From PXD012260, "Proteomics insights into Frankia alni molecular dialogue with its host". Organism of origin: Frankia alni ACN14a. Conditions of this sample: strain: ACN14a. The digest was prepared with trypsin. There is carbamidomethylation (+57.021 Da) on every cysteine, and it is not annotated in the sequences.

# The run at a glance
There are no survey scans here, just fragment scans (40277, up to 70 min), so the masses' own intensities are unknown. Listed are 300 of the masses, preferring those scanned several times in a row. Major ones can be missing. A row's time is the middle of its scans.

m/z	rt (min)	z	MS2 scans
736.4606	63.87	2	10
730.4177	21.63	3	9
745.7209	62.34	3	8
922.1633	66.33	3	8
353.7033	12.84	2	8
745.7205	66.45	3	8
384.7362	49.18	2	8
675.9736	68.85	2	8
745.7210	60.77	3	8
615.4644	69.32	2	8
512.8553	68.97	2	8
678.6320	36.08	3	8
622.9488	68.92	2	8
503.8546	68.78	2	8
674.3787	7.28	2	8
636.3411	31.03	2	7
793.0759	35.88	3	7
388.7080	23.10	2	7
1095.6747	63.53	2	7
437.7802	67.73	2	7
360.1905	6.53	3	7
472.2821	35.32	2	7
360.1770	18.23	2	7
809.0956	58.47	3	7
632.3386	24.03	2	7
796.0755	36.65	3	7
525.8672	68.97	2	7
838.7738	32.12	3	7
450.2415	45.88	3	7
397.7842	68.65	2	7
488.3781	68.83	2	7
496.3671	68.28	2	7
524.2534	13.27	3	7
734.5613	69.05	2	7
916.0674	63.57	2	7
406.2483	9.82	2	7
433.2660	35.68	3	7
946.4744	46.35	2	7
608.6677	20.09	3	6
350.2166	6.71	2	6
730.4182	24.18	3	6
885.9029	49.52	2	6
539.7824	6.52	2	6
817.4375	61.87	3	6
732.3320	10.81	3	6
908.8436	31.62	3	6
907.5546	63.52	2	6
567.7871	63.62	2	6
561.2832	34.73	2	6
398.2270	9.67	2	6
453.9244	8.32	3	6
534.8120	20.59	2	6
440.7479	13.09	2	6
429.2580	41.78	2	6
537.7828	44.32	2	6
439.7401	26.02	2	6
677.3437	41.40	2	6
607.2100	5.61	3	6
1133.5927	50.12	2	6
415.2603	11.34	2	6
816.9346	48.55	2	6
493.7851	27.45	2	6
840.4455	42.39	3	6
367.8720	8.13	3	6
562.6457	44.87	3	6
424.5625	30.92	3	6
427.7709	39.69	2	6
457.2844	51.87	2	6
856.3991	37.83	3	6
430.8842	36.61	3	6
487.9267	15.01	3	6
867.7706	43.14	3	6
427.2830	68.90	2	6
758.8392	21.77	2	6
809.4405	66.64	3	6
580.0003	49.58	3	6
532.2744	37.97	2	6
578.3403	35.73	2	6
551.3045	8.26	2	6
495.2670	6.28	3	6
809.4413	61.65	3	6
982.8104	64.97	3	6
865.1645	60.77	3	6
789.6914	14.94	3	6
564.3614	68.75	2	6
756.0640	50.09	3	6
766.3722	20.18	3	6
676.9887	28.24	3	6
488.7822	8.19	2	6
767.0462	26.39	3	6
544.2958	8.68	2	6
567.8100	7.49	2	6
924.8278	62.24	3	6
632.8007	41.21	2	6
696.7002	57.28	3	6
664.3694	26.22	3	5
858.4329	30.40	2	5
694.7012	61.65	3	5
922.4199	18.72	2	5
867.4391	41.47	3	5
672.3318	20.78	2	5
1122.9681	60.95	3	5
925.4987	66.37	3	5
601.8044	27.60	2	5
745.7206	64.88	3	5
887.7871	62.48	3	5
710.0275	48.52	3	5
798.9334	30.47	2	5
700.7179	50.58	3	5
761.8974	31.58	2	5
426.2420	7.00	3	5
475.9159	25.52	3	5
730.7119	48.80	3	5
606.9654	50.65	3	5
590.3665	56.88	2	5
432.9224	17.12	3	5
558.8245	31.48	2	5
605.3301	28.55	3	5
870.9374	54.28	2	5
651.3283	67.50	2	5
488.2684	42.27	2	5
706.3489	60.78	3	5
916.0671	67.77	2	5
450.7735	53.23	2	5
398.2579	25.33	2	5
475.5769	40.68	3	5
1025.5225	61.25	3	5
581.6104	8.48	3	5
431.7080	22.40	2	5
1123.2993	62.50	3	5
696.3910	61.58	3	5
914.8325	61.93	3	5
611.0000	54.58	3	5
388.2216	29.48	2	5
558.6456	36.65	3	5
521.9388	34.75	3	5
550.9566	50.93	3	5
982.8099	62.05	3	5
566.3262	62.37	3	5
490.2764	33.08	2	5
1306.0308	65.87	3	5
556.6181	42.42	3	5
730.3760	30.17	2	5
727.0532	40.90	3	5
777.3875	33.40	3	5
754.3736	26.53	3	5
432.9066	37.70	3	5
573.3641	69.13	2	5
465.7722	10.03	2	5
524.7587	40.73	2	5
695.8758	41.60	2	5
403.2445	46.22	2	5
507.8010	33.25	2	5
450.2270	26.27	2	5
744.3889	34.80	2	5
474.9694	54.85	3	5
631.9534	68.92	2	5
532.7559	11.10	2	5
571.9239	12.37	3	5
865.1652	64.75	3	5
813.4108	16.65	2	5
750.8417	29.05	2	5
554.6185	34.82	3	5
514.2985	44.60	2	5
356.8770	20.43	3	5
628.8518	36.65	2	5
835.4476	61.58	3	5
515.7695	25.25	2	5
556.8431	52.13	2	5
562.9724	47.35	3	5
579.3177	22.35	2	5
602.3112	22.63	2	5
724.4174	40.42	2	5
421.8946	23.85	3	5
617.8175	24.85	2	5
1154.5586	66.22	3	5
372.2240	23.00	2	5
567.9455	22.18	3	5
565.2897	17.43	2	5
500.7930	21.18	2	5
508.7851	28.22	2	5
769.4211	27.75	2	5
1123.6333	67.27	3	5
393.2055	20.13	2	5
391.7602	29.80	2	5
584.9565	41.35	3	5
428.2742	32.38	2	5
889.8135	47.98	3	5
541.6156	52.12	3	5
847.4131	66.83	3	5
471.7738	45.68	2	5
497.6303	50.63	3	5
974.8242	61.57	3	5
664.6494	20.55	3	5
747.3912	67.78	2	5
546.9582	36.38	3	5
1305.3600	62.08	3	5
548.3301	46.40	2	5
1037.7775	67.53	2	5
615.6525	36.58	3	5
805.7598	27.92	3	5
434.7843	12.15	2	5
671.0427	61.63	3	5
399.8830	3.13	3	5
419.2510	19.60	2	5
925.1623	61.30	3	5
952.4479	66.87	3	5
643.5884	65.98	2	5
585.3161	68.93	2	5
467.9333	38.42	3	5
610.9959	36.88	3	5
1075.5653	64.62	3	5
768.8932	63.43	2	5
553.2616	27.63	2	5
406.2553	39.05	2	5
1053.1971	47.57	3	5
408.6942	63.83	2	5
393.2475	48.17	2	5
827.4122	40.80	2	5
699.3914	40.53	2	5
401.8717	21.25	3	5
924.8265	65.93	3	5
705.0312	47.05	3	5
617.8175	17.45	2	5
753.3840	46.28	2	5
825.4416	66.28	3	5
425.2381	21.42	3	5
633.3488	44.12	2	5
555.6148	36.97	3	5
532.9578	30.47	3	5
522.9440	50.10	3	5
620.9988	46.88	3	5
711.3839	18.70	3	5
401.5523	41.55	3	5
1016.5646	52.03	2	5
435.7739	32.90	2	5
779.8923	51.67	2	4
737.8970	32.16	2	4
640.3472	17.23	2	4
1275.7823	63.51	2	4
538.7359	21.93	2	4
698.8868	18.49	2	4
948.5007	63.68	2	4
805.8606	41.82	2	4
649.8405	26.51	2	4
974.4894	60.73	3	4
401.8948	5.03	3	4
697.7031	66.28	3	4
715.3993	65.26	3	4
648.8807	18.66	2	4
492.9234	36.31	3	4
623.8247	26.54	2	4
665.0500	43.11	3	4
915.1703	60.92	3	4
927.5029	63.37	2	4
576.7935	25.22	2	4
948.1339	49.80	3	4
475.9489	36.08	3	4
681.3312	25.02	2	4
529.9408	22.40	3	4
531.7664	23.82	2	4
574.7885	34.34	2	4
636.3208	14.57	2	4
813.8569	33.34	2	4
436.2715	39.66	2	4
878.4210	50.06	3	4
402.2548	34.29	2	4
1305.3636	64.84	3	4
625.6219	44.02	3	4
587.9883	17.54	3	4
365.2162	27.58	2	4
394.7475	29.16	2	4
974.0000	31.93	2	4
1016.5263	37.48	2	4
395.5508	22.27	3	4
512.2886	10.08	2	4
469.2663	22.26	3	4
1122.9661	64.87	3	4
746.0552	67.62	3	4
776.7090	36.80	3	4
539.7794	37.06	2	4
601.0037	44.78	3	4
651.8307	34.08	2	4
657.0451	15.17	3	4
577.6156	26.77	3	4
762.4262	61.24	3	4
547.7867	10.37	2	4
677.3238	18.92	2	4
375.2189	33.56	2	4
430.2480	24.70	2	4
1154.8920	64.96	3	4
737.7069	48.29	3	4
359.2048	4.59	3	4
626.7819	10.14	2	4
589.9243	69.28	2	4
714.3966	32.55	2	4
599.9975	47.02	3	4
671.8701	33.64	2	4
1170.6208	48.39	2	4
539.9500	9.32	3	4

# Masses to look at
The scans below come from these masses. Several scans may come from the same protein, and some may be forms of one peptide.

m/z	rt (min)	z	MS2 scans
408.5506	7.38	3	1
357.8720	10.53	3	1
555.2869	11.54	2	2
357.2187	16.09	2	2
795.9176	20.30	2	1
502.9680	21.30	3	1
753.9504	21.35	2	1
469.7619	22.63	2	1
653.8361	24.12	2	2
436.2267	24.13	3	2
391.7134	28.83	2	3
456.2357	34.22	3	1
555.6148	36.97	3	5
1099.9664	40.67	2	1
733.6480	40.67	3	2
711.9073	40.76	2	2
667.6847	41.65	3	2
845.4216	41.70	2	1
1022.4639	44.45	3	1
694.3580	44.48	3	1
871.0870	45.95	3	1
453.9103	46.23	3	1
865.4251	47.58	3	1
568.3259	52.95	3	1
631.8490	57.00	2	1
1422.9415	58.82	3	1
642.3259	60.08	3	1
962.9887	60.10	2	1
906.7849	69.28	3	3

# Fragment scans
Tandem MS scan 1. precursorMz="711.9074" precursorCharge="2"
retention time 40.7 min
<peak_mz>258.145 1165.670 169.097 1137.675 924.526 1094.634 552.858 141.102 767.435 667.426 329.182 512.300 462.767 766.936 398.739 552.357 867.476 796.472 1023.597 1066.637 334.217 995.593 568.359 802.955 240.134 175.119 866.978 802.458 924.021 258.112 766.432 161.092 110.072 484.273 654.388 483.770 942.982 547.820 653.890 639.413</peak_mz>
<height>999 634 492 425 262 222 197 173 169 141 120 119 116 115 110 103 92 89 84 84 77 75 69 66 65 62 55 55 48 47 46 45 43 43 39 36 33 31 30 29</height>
Annotated peaks: {"y2": 161.092, "y3": 258.145, "y4": 329.182, "b5": 568.359, "b6": 667.426, "b7": 796.472, "b7^2": 398.739, "b8": 924.526, "b8^2": 462.767, "b9": 1023.597, "b9^2": 512.300, "b10": 1094.634, "b10^2": 547.820, "b11": 1165.670, "y3-H2O": 240.134, "a10": 1066.637, "a11": 1137.675, "internal AP-CO": 141.102, "internal AP": 169.097}
Suggested sequence: RVVNVVEQVAAPAA (confidence 99%)

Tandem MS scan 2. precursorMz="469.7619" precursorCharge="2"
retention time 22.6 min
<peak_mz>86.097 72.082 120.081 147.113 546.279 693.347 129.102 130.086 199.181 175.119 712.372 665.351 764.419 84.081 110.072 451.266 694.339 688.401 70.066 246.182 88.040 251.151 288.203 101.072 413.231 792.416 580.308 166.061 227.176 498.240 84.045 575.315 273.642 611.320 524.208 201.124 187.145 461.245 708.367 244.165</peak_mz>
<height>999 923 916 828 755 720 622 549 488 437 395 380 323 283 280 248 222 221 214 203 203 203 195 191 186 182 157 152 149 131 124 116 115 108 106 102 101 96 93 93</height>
Annotated peaks: {"y1": 147.113, "y2": 246.182, "b5": 546.279, "b5^2": 273.642, "b6": 693.347, "b7": 792.416, "y1-H2O": 129.102, "y1-NH3": 130.086, "a6": 665.351, "a7": 764.419, "immonium V": 72.082, "immonium Q-NH3": 84.045, "immonium K-NH3": 84.081, "immonium Q": 101.072, "immonium F": 120.081}
Suggested sequence: RFGGQFVK (confidence 90%)

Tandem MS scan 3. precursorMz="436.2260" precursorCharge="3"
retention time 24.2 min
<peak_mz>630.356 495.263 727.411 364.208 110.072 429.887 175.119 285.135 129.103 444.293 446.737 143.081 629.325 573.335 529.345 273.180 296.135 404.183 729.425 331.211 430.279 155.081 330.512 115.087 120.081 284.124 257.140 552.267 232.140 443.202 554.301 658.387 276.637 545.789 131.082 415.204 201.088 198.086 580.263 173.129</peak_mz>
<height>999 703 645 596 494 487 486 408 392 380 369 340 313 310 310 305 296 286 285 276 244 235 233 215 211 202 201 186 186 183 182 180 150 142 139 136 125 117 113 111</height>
Annotated peaks: {"y1": 175.119, "y2": 232.140, "y3": 331.211, "y4": 444.293, "y5": 573.335, "y6": 630.356, "y7": 727.411, "y7^2": 364.208, "b3": 296.135, "b4": 443.202, "b5": 580.263, "a2": 131.082, "a5": 552.267, "internal PG": 155.081, "internal HF-CO": 257.140, "internal PGE": 284.124, "internal HF": 285.135, "immonium H": 110.072, "immonium F": 120.081}
Suggested sequence: GTHFHPGELVGR (confidence 99%)

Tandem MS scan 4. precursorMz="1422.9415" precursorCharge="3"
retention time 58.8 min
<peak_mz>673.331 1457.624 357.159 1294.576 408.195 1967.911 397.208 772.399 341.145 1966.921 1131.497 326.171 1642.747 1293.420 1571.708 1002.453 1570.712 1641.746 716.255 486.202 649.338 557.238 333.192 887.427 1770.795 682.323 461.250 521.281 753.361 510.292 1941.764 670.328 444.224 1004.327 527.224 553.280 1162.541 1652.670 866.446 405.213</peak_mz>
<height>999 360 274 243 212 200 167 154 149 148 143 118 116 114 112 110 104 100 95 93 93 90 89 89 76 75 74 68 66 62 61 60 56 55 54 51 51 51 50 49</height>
Annotated peaks: {"y2": 333.192, "y3": 461.250, "y5": 673.331, "y6": 772.399, "y7": 887.427, "y8": 1002.453, "y9": 1131.497, "y10": 1294.576, "y11": 1457.624, "y12": 1570.712, "y13": 1641.746, "y14": 1770.795, "y16": 1966.921, "b3": 408.195, "b4": 521.281, "b5": 649.338, "b14": 1652.670, "b16": 1941.764, "internal EPV": 326.171, "internal QPD": 341.145, "internal PVC": 357.159, "internal PVEA": 397.208, "internal YIQ": 405.213, "internal CEPV": 486.202, "internal PVEAI": 510.292, "internal PDQW": 527.224, "internal PVCPV": 553.280, "internal PVCPVE": 682.323, "internal PDECVD": 716.255, "y12 M+1": 1571.708, "y13 M+1": 1642.747, "y16 M+1": 1967.911}
Suggested sequence: MLYIQPDECVDCGACEPVCPVEAIYYEDDVPDQWK selected as M+3 (confidence 99%)

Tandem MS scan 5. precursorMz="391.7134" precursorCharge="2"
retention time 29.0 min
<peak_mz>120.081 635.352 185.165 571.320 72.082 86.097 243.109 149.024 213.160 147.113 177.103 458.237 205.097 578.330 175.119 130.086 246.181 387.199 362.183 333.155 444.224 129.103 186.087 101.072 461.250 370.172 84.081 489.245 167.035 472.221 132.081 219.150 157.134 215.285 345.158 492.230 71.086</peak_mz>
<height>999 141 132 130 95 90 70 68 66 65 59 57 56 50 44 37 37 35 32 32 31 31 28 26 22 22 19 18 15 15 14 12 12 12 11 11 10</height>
Annotated peaks: {"y1": 147.113, "y2": 246.181, "y5": 578.330, "y6": 635.352, "b2": 205.097, "y1-H2O": 129.103, "y1-NH3": 130.086, "a2": 177.103, "internal GQ": 186.087, "internal GGQ": 243.109, "internal GQF": 333.155, "immonium V": 72.082, "immonium K-NH3": 84.081, "immonium Q": 101.072, "immonium F": 120.081}
Suggested sequence: FGGQFVK (confidence 98%)

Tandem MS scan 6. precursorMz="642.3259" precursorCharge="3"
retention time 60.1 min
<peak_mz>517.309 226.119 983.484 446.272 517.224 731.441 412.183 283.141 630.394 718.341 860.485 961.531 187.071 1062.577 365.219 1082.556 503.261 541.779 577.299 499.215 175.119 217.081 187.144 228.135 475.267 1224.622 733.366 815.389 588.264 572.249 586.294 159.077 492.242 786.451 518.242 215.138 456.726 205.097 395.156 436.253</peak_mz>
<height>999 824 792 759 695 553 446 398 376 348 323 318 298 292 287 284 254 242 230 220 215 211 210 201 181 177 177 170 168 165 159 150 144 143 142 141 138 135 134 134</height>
Annotated peaks: {"y5": 517.224, "y6": 588.264, "b3": 228.135, "b7": 718.341, "b8": 815.389, "b10": 983.484, "b11": 1082.556, "b13": 1224.622, "y2-H2O": 217.081, "y5-H2O": 499.215, "internal PQG": 283.141, "internal PPAV": 365.219, "internal PQGE": 412.183, "internal PPAVA": 436.253}
Suggested sequence: VGALDFDPPAVAALAPQGES (confidence 90%)

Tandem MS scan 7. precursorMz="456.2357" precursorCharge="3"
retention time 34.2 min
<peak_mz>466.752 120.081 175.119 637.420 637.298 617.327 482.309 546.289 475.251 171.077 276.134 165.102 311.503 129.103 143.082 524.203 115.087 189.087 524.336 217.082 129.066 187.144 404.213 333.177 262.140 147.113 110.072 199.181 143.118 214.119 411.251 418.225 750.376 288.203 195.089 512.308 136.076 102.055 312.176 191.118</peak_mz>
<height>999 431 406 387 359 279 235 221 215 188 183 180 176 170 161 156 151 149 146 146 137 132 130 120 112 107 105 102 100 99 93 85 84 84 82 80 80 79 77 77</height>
Annotated peaks: {"y1": 147.113, "y2": 262.140, "y3": 333.177, "y4": 404.213, "y5": 475.251, "y6": 546.289, "y7": 617.327, "b2": 195.089, "b6": 637.298, "b7": 750.376, "y1-H2O": 129.103, "internal AAA": 214.119, "immonium E": 102.055, "immonium H": 110.072}
Suggested sequence: GHAEELLAAAAADK (confidence 99%)

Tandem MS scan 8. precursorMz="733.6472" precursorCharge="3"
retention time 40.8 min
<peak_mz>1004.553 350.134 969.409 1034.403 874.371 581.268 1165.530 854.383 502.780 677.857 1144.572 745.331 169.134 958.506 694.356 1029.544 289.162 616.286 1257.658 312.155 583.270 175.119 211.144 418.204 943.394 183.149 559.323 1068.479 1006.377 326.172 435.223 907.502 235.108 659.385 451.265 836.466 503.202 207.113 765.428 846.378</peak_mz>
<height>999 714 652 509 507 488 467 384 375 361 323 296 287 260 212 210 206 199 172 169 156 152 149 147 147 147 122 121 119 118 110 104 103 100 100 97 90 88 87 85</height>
Annotated peaks: {"y1": 175.119, "y3": 289.162, "y4": 418.204, "y5": 581.268, "y6": 694.356, "y7": 854.383, "y8": 969.409, "y9": 1068.479, "y10": 1165.530, "y10^2": 583.270, "b4": 503.202, "b5": 616.286, "b6": 745.331, "b7": 874.371, "b8": 1034.403, "a7": 846.378, "internal PVD": 312.155, "internal YEG": 350.134}
Suggested sequence: DRACIEECPVDCIYEGGR (confidence 99%)
Another precursor seems to contribute: LPLDAGNQSLGAGVR, charge 2, m/z 734.40; its peaks: b2 211.144, y7 659.385, y10 958.506, y11 1029.544, y12 1144.572, y13 1257.658

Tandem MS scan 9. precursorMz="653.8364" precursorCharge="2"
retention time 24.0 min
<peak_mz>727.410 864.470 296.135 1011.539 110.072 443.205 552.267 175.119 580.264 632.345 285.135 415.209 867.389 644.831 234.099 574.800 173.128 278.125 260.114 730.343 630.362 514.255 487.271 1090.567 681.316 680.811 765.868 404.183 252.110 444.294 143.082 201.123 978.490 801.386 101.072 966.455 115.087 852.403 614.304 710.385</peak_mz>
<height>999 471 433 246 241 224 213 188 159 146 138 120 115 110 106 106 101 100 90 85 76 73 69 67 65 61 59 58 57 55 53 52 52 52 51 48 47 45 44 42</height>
The same neutral mass as scan 3, at another charge and at about the same time. Shared peaks include that scan's b3, b4, b5, y1, y4, y6 and y7.
Annotated peaks: {"y1": 175.119, "y4": 444.294, "y6": 630.362, "y7": 727.410, "y8": 864.470, "y9": 1011.539, "y10^2": 574.800, "b3": 296.135, "b4": 443.205, "b5": 580.264, "y7-NH3": 710.385, "b3-H2O": 278.125, "a4": 415.209, "a5": 552.267, "prec-H2O^2": 644.831, "internal HF": 285.135, "immonium H": 110.072}
Suggested sequence: GTHFHPGELVGR (confidence 99%)

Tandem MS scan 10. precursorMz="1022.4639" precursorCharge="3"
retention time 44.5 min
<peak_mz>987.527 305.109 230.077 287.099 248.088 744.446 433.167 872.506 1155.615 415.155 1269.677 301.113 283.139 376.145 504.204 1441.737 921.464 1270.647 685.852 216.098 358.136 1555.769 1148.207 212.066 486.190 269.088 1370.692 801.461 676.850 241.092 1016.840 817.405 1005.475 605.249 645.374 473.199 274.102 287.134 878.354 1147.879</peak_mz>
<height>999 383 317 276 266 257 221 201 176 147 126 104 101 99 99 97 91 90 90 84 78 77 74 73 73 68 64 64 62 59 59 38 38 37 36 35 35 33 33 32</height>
Annotated peaks: no ion series assigned
Suggested sequence: unknown

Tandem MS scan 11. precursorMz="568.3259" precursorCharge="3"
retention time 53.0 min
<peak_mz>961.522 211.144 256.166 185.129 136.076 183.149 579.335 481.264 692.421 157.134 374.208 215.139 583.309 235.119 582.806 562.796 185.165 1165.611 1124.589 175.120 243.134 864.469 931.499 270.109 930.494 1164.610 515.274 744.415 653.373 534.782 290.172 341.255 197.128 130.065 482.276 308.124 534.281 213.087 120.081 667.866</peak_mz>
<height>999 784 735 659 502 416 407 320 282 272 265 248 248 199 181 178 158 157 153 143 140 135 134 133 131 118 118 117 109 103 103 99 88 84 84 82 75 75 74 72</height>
Annotated peaks: {"y1": 175.120, "y5": 579.335, "y5^2": 290.172, "y6": 692.421, "y8": 864.469, "y9": 961.522, "y9^2": 481.264, "y10": 1124.589, "y10^2": 562.796, "y12^2": 667.866, "b2": 185.129, "b3": 256.166, "a2": 157.134, "internal LP-CO": 183.149, "internal LP": 211.144, "internal PGD": 270.109, "internal PLY": 374.208, "immonium Y": 136.076}
Suggested sequence: IAALPLYPGDLPGHLR (confidence 99%)

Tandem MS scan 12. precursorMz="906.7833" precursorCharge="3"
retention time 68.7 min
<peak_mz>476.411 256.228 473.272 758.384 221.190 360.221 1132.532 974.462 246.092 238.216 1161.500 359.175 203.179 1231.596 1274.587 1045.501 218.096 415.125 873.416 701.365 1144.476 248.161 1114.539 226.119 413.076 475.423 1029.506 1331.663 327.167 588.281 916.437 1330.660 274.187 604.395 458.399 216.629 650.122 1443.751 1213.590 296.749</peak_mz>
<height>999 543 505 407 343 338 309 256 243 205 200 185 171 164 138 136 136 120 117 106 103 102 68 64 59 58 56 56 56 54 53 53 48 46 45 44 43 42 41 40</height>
Annotated peaks: no ion series assigned
Suggested sequence: not identified
Some peaks fit a peptide that may have been co-isolated: NMITGAAQMDGAILVVSATDGPMPQTK, charge 3, m/z 906.45; its peaks: b2 246.092, y2 248.161, b3 359.175, y4 473.272, b6 588.281, y6 701.365, y7 758.384, y8 873.416, y9 974.462, y10 1045.501, y11 1132.532, b12 1161.500, y12 1231.596, b13 1274.587, y13 1330.660, y14 1443.751

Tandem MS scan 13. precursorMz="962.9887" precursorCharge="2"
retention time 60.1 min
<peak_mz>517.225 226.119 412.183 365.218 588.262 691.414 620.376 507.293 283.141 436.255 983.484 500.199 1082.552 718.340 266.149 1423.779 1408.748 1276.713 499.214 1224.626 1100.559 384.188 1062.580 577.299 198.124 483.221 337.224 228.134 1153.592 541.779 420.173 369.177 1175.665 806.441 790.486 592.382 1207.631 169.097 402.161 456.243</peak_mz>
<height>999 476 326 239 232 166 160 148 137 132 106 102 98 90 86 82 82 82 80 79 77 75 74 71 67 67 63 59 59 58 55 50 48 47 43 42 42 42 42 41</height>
Same neutral mass as scan 6, in a different charge state and at about the same time. Shared peaks include scan 6's b3, b7, b10, b11, b13, y5 and y6.
Annotated peaks: {"y4": 420.173, "y5": 517.225, "y6": 588.262, "y13": 1207.631, "b3": 228.134, "b5": 456.243, "b7": 718.340, "b10": 983.484, "b11": 1082.552, "b12": 1153.592, "b13": 1224.626, "b15": 1408.748, "y4-H2O": 402.161, "y5-H2O": 499.214, "y5-NH3": 500.199, "internal PA": 169.097, "internal PQ-CO": 198.124, "internal PQ": 226.119, "internal PPA": 266.149, "internal PQG": 283.141, "internal PPAV": 365.218, "internal PQGE": 412.183, "internal PPAVA": 436.255, "internal PPAVAA": 507.293}
Suggested sequence: VGALDFDPPAVAALAPQGES (confidence 99%)

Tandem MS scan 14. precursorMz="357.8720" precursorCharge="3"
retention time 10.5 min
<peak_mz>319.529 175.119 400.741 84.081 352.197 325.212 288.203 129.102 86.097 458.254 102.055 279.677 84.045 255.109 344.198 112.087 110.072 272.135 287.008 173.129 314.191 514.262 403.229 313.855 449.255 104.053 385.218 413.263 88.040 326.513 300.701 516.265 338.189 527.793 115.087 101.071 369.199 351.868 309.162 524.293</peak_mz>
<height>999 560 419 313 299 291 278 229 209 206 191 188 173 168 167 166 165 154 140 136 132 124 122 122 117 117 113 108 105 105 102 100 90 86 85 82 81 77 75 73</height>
Annotated peaks: {"y1": 175.119, "y4^2": 279.677, "y5^2": 344.198, "y6^2": 400.741, "y7^3": 319.529, "b2": 272.135, "b3": 385.218, "b4": 514.262, "y2-NH3": 314.191, "y3-NH3": 413.263, "b2-NH3": 255.109, "a1": 88.040, "prec-H2O^3": 351.868, "prec-NH3^3": 352.197, "immonium E-H2O": 84.045, "immonium L/I": 86.097, "immonium Q": 101.071, "immonium E": 102.055, "immonium R-NH3": 112.087}
Suggested sequence: DRLEQVRR (confidence 99%)

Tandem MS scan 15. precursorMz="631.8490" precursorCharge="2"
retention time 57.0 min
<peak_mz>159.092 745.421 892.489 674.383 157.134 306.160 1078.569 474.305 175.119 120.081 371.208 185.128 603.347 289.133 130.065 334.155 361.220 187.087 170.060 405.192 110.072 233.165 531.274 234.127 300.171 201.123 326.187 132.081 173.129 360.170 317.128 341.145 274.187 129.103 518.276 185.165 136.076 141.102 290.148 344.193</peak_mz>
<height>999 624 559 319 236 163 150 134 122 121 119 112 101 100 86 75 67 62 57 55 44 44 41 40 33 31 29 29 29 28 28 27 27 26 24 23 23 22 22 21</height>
Annotated peaks: {"y1": 175.119, "y2": 274.187, "y3": 361.220, "y4": 474.305, "y5": 603.347, "y6": 674.383, "y7": 745.421, "y8": 892.489, "y9": 1078.569, "b2": 185.128, "b3": 371.208, "b4": 518.276, "y3-NH3": 344.193, "y9-NH3^2": 531.274, "a2": 157.134, "internal LS-CO": 173.129, "internal LS": 201.123, "internal FAA": 290.148, "internal LW": 300.171, "internal WF-CO": 306.160, "internal WF": 334.155, "internal WFA": 405.192, "immonium F": 120.081, "immonium W": 159.092}
Suggested sequence: ALWFAAELSVR (confidence 99%)

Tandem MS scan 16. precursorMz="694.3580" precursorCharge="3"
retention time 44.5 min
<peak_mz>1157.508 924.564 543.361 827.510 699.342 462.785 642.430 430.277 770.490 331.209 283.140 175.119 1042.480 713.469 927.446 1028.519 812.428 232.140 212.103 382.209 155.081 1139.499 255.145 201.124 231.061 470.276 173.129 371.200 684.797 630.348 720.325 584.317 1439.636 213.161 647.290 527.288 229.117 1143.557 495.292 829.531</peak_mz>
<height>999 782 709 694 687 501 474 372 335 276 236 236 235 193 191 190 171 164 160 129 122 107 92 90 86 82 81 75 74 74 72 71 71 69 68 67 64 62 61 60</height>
Annotated peaks: {"y1": 175.119, "y2": 232.140, "y3": 331.209, "y4": 430.277, "y5": 543.361, "y6": 642.430, "y7": 713.469, "y8": 770.490, "y9": 827.510, "y10": 924.564, "y10^2": 462.785, "b3": 371.200, "b4": 470.276, "b5": 527.288, "b6": 584.317, "b7": 699.342, "b8": 812.428, "b9": 927.446, "b10": 1042.480, "b11": 1157.508, "b15": 1439.636, "b15^2": 720.325, "b5-H2O^2": 255.145, "b11-H2O": 1139.499, "b13-H2O^2": 647.290, "internal PG": 155.081, "internal DL-CO": 201.124, "internal PGG": 212.103, "internal VL": 213.161, "internal DL": 229.117, "internal DD": 231.061, "internal PGGA": 283.140, "internal PGGAV": 382.209, "internal PGGAVL": 495.292}
Suggested sequence: VRDVGGDLDDDPGGAVLVVGR (confidence 99%)

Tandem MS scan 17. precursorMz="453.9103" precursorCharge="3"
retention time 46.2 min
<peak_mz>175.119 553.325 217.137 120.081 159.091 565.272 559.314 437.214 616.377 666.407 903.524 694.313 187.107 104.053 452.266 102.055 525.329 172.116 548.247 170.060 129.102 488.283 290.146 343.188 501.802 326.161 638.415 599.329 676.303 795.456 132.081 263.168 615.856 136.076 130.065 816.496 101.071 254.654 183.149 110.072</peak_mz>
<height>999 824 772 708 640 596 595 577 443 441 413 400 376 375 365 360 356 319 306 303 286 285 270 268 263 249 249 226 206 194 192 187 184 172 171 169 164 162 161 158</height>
Annotated peaks: {"y1": 175.119, "y2": 290.146, "y3": 437.214, "y4": 565.272, "y5": 694.313, "b2": 343.188, "b4": 553.325, "b5": 666.407, "b6": 795.456, "y4-NH3": 548.247, "y5-H2O": 676.303, "b2-NH3": 326.161, "a4": 525.329, "a5": 638.415, "immonium Q": 101.071, "immonium E": 102.055, "immonium F": 120.081, "immonium W": 159.091}
Suggested sequence: WRPLLEQFDR (confidence 99%)
Another precursor seems to contribute: MIDVSSIKELAR, charge 3, m/z 454.59; its peaks: y4 488.283, y5 616.377, y7 816.496, y8 903.524

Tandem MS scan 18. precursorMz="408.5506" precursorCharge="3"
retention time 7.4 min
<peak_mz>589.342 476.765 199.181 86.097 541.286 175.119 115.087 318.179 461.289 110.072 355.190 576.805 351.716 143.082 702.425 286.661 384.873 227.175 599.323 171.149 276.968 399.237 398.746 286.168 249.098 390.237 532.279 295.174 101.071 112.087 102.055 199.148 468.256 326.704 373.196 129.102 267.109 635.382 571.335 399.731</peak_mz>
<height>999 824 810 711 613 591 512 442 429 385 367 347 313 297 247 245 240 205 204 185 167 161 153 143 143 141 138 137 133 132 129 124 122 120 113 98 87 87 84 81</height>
Annotated peaks: {"y1": 175.119, "y5^2": 326.704, "y7^2": 476.765, "y7^3": 318.179, "y8^2": 541.286, "y9^2": 576.805, "y9^3": 384.873, "b2": 143.082, "y7-NH3^2": 468.256, "y8-H2O^2": 532.279, "a2": 115.087, "internal EH-H2O": 249.098, "internal EH": 267.109, "immonium L/I": 86.097, "immonium E": 102.055, "immonium H": 110.072, "immonium R-NH3": 112.087}
Suggested sequence: AAEHYLAHRR (confidence 99%)

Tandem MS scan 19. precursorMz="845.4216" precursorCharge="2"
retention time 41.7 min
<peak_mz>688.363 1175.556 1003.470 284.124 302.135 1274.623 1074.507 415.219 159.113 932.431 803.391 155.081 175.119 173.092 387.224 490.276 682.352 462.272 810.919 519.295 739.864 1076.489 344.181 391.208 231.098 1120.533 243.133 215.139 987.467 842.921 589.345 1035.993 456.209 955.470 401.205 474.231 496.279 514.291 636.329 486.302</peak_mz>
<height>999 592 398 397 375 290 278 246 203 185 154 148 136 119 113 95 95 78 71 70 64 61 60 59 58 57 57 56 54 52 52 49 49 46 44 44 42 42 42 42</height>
Annotated peaks: no ion series assigned
Suggested sequence: unknown

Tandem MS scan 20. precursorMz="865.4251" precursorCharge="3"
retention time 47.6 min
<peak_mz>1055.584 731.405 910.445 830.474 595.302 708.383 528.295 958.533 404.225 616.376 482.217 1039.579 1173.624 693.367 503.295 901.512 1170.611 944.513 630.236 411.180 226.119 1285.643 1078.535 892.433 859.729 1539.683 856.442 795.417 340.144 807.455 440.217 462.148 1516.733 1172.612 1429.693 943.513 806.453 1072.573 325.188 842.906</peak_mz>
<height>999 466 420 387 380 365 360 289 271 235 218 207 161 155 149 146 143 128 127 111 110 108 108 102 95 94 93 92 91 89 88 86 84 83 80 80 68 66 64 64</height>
Annotated peaks: {"y4": 404.225, "y5": 503.295, "y6": 616.376, "y7": 731.405, "y8": 830.474, "y9": 901.512, "y10": 958.533, "y11": 1055.584, "y11^2": 528.295, "y12": 1170.611, "y13": 1285.643, "y15": 1429.693, "y16": 1516.733, "y18^2": 842.906, "b3": 340.144, "b4": 411.180, "b5": 482.217, "b6": 595.302, "b7": 708.383, "b8": 795.417, "b9": 910.445, "b11": 1078.535, "b16": 1539.683, "b9-H2O": 892.433, "internal PGA": 226.119, "internal PGAV": 325.188, "internal PGAVD": 440.217}
Suggested sequence: MAHAALISDPASGSDDPGAVDLVSAAR (confidence 99%)

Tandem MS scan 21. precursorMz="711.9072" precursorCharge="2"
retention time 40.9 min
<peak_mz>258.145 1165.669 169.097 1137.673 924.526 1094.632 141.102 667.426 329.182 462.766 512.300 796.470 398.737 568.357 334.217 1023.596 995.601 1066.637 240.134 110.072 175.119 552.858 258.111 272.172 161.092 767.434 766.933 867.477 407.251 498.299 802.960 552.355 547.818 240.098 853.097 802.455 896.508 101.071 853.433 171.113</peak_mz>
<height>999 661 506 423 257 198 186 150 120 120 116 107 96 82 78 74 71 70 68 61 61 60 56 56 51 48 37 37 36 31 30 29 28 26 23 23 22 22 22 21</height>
Same precursor as scan 1 and at about the same time. Recurring here: that scan's b9, b9^2, b10, b10^2, b11, y2, y3 and y4.
Annotated peaks: {"y2": 161.092, "y3": 258.145, "y4": 329.182, "b5": 568.357, "b6": 667.426, "b7": 796.470, "b7^2": 398.737, "b8": 924.526, "b8^2": 462.766, "b9": 1023.596, "b9^2": 512.300, "b10": 1094.632, "b10^2": 547.818, "b11": 1165.669, "y3-H2O": 240.134, "a9": 995.601, "a10": 1066.637, "a11": 1137.673, "internal AP-CO": 141.102, "internal AP": 169.097, "internal VA": 171.113, "immonium Q": 101.071}
Suggested sequence: RVVNVVEQVAAPAA (confidence 99%)

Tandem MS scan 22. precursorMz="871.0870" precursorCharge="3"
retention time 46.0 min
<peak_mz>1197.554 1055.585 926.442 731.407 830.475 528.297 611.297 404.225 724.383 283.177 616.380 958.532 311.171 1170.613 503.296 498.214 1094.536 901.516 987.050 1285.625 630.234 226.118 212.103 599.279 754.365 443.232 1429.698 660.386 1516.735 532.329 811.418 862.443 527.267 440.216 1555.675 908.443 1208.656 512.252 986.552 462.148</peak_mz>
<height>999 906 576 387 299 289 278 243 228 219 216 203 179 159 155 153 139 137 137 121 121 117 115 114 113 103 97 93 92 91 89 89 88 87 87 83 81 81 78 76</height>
Annotated peaks: {"y4": 404.225, "y5": 503.296, "y6": 616.380, "y7": 731.407, "y8": 830.475, "y9": 901.516, "y10": 958.532, "y11": 1055.585, "y11^2": 528.297, "y12": 1170.613, "y15": 1429.698, "y16": 1516.735, "b5": 498.214, "b6": 611.297, "b7": 724.383, "b8": 811.418, "b9": 926.442, "b10^2": 512.252, "b11": 1094.536, "b16": 1555.675, "b7-CH4SO": 660.386, "b9-CH4SO": 862.443, "internal PGA": 226.118, "internal PGAVD": 440.216}
Suggested sequence: M(+15.99)AHAALISDPASGSDDPGAVDLVSAAR selected as M+1 (confidence 95%)

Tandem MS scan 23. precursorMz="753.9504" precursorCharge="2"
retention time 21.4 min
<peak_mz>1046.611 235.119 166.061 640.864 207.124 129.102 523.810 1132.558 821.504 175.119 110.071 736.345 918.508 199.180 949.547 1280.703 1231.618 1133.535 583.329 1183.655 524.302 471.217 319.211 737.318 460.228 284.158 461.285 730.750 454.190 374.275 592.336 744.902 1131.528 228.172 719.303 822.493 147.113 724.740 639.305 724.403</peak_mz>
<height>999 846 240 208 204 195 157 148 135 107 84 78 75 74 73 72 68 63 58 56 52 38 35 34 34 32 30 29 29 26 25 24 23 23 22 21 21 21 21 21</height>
Annotated peaks: {"y1": 147.113, "y7": 821.504, "y9": 949.547, "y10": 1046.611, "y10^2": 523.810, "y11": 1183.655, "y11^2": 592.336, "y12": 1280.703, "y12^2": 640.864, "b4": 461.285, "y1-H2O": 129.102, "a2": 199.180, "internal PH-CO": 207.124, "internal PH": 235.119, "internal PHPGA": 460.228, "immonium H": 110.071}
Suggested sequence: LIPHPGAPPRPVQK (confidence 90%)

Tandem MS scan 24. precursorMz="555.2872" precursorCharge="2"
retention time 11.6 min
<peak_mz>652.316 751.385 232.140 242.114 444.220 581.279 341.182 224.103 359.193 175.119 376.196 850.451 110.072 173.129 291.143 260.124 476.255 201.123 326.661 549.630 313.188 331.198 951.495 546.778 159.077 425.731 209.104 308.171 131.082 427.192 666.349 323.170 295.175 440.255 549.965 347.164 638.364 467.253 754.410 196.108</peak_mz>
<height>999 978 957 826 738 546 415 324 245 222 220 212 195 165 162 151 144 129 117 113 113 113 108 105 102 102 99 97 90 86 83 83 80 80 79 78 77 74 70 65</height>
Annotated peaks: {"y1": 175.119, "y2": 232.140, "y3": 347.164, "y4": 444.220, "y5": 581.279, "y5^2": 291.143, "y6": 652.316, "y6^2": 326.661, "y7": 751.385, "y7^2": 376.196, "y8": 850.451, "y8^2": 425.731, "y9": 951.495, "y9^2": 476.255, "b2": 159.077, "b3": 260.124, "b4": 359.193, "b7": 666.349, "y4-NH3": 427.192, "y9-H2O^2": 467.253, "b3-H2O": 242.114, "b4-H2O": 341.182, "b5-H2O": 440.255, "a2": 131.082, "a4": 331.198, "a7": 638.364, "prec-NH3^2": 546.778, "internal TV-CO": 173.129, "internal TV": 201.123, "internal AH": 209.104, "internal VAH": 308.171, "immonium H": 110.072}
Suggested sequence: GTTVVAHPDGR (confidence 99%)

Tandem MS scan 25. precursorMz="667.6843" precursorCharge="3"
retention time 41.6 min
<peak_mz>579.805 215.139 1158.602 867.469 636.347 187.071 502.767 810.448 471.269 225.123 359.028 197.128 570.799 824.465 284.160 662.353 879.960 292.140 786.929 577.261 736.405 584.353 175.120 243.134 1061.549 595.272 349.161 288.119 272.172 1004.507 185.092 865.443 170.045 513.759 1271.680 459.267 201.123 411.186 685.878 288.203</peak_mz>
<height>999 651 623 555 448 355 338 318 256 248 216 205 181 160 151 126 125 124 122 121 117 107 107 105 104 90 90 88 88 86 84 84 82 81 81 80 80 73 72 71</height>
Annotated peaks: {"y1": 175.120, "y5": 471.269, "y6": 584.353, "y8": 810.448, "y9": 867.469, "y10^2": 502.767, "y11": 1061.549, "y12": 1158.602, "y12^2": 579.805, "y13": 1271.680, "y13^2": 636.347, "y14^2": 685.878, "y15^2": 736.405, "y16^2": 786.929, "y18^2": 879.960, "b2": 243.134, "y12-H2O^2": 570.799, "b2-H2O": 225.123, "b4-H2O": 411.186, "a2": 215.139, "internal GE": 187.071, "internal TV": 201.123, "internal GET": 288.119, "internal PGH": 292.140, "internal PGHG": 349.161}
Suggested sequence: ELGETTVLPGHGPELPAAGR (confidence 99%)

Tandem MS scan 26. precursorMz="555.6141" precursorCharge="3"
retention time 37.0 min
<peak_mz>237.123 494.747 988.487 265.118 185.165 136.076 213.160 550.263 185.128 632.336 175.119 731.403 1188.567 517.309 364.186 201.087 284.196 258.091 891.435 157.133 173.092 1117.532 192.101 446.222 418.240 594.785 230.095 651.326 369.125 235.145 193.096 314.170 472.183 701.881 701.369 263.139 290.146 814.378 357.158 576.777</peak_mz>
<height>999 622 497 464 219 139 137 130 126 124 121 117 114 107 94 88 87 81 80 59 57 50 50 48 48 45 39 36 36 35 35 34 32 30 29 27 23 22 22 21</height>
Annotated peaks: {"y1": 175.119, "y2": 290.146, "y3": 418.240, "y4": 517.309, "y5": 632.336, "y6": 731.403, "y7": 891.435, "y7^2": 446.222, "y8": 988.487, "y8^2": 494.747, "y9": 1117.532, "y10": 1188.567, "y10^2": 594.785, "y11^2": 651.326, "b2": 265.118, "b3": 364.186, "y9-H2O^2": 550.263, "a2": 237.123, "internal IA-CO": 157.133, "internal AE-CO": 173.092, "internal IA": 185.128, "internal VI-CO": 185.165, "internal AE": 201.087, "internal VI": 213.160, "internal PC-CO": 230.095, "internal YV-CO": 235.145, "internal PC": 258.091, "internal YV": 263.139, "internal VIA": 284.196, "internal IAE": 314.170, "internal PCV": 357.158, "internal PCVD": 472.183, "immonium Y": 136.076}
Suggested sequence: TYVIAEPCVDVKDR (confidence 99%)

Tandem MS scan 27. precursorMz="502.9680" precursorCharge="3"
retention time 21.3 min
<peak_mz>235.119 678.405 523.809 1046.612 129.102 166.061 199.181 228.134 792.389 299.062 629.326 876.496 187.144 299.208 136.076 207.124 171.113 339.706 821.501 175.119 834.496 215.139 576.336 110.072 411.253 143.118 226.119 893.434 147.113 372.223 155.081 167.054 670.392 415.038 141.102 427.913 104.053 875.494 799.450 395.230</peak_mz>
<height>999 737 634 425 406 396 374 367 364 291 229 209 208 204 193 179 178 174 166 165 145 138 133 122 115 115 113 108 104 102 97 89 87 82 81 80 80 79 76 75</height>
The same neutral mass as scan 23, in a different charge state and at about the same time. Shared peaks include that scan's y1, y7, y10 and y10^2.
Annotated peaks: {"y1": 147.113, "y7": 821.501, "y7^2": 411.253, "y10": 1046.612, "y10^2": 523.809, "y11^3": 395.230, "y1-H2O": 129.102, "a2": 199.181, "internal PGA": 226.119, "immonium H": 110.072}
Suggested sequence: LIPHPGAPPRPVQK (confidence 60%); another sequence or form (confidence 40%)
Another precursor seems to contribute: LTYGAEGPAK, charge 2, m/z 503.76; its peaks: b2 215.139, y4 372.223, y7 629.326, y8 792.389, y9 893.434

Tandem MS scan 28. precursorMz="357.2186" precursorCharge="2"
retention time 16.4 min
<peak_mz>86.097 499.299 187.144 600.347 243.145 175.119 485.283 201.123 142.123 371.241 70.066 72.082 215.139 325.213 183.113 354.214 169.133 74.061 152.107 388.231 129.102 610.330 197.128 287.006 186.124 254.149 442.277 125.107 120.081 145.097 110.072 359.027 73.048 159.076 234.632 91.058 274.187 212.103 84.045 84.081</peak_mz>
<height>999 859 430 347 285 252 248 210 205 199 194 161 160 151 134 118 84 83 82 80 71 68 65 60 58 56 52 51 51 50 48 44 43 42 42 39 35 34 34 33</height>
Annotated peaks: {"y1": 175.119, "y2": 274.187, "y3": 371.241, "y4": 442.277, "y5": 499.299, "y6": 600.347, "b2": 215.139, "y3-NH3": 354.214, "b2-H2O": 197.128, "b3-H2O": 254.149, "a2": 187.144, "internal TG": 159.076, "immonium P": 70.066, "immonium V": 72.082, "immonium T": 74.061, "immonium L/I": 86.097}
Suggested sequence: LTGAPVR (confidence 99%)

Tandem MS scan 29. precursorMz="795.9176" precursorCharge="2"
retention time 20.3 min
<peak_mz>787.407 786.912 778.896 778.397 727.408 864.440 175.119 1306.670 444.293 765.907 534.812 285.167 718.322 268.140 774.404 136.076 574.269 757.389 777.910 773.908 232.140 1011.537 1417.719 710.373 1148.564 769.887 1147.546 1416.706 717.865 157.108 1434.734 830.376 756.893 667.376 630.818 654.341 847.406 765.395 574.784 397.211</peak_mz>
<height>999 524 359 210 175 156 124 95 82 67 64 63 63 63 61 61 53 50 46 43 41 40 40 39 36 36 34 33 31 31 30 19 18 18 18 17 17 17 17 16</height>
Compared with scan 9, this peptide measures about 284.16 Da heavier. Recurring here: scan 9's y1, y4, y7 and y9. Shifted by that mass: scan 9's b5 to 864.440 (b7 here).
Annotated peaks: {"y1": 175.119, "y2": 232.140, "y4": 444.293, "y7": 727.408, "y9": 1011.537, "y12": 1306.670, "b2": 285.167, "b7": 864.440, "b10": 1147.546, "b10^2": 574.269, "b11^2": 630.818, "b13": 1416.706, "y1-H2O": 157.108, "y7-NH3": 710.373, "b2-NH3": 268.140, "b7-NH3": 847.406, "prec-H2O^2": 786.912, "prec-NH3^2": 787.407, "internal PGEL": 397.211, "b13 M+1": 1417.719}
Suggested sequence: QRGTHFHPGELVGR (confidence 95%)

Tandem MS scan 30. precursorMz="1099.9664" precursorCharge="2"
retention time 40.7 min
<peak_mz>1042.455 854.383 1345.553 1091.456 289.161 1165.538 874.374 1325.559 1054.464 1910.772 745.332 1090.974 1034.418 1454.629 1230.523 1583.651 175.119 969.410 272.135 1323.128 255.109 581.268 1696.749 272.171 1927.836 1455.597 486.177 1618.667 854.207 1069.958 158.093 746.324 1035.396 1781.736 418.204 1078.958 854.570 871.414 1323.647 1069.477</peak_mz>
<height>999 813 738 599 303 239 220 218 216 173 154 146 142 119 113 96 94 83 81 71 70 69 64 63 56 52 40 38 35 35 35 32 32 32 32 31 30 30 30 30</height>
Same neutral mass as scan 8, in a different charge state and at about the same time. Shared peaks include scan 8's b8, y1, y3, y4, y5, y7, y8 and y10.
Annotated peaks: {"y1": 175.119, "y3": 289.161, "y4": 418.204, "y5": 581.268, "y7": 854.383, "y8": 969.410, "y10": 1165.538, "y11": 1325.559, "y13": 1583.651, "y14": 1696.749, "y17^2": 1042.455, "b2": 272.135, "b6": 745.332, "b7": 874.374, "b8": 1034.418, "b10": 1230.523, "b11": 1345.553, "b13": 1618.667, "b14": 1781.736, "b15": 1910.772, "y1-NH3": 158.093, "b2-NH3": 255.109, "b4-NH3": 486.177, "prec-H2O^2": 1090.974, "prec-NH3^2": 1091.456}
Suggested sequence: DRACIEECPVDCIYEGGR (confidence 99%)

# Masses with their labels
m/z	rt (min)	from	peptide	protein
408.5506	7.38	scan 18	AAEHYLAHRR	Hydrolase (Q0RBK7)
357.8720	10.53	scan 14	DRLEQVRR	Hydrolase (Q0RBK7)
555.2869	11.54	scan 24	GTTVVAHPDGR	Hydrolase (Q0RBK7)
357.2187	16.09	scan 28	LTGAPVR	Hydrolase (Q0RBK7)
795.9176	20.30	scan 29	QRGTHFHPGELVGR	rpmA
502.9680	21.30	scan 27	LIPHPGAPPRPVQK (uncertain)	recN, if the peptide is right
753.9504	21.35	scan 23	LIPHPGAPPRPVQK	recN
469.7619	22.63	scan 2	RFGGQFVK	rpmA
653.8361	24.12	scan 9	GTHFHPGELVGR	rpmA
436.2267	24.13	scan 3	GTHFHPGELVGR	rpmA
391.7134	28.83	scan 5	FGGQFVK	rpmA
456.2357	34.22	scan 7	GHAEELLAAAAADK	recN
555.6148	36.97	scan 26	TYVIAEPCVDVKDR	fdx
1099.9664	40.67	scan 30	DRACIEECPVDCIYEGGR	fdx
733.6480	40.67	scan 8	DRACIEECPVDCIYEGGR	fdx
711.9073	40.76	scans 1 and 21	RVVNVVEQVAAPAA	rpmA
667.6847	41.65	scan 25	ELGETTVLPGHGPELPAAGR	Hydrolase (Q0RBK7)
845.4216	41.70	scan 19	unknown	-
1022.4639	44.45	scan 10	unknown	-
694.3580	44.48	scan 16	VRDVGGDLDDDPGGAVLVVGR	recN
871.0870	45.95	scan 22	M(+15.99)AHAALISDPASGSDDPGAVDLVSAAR selected as M+1	recN
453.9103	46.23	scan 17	WRPLLEQFDR	Polysaccharide pyruvyl transferase domain-containing protein (Q0RCT5)
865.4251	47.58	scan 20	MAHAALISDPASGSDDPGAVDLVSAAR	recN
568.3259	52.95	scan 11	IAALPLYPGDLPGHLR	Polysaccharide pyruvyl transferase domain-containing protein (Q0RCT5)
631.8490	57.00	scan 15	ALWFAAELSVR	Hydrolase (Q0RBK7)
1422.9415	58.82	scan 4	MLYIQPDECVDCGACEPVCPVEAIYYEDDVPDQWK selected as M+3	fdx
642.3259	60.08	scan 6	VGALDFDPPAVAALAPQGES	fdx
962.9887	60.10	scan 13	VGALDFDPPAVAALAPQGES	fdx
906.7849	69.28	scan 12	unknown	-

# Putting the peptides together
- Scans 1, 2, 3, 5, 9, 21 and 29: 5 peptides of Large ribosomal subunit protein bL27 (rpmA, Q0RPF7). These scans cover residues 25-32, 40-53 and 76-89 of its 89 residues.
- Scans 4, 6, 8, 13, 26 and 30: 4 peptides of Ferredoxin (fdx, Q0RCS5). These scans cover residues 2-66 and 88-107 of its 107 residues.
- Scans 7, 16, 20, 22 and 23: 4 peptides of DNA repair protein RecN (recN, Q0RFC5). These scans cover residues 80-100, 236-262, 439-452 and 568-581 of its 584 residues. Scan 27 may belong here too.
- Scans 11 and 17: 2 peptides of Polysaccharide pyruvyl transferase domain-containing protein (FRAAL6115, Q0RCT5). These scans cover residues 35-50 and 118-127 of its 351 residues.
- Scans 14, 15, 18, 24, 25 and 28: 6 peptides of Hydrolase (FRAAL6554, Q0RBK7). These scans cover residues 84-90, 169-179, 192-229 and 257-267 of its 280 residues.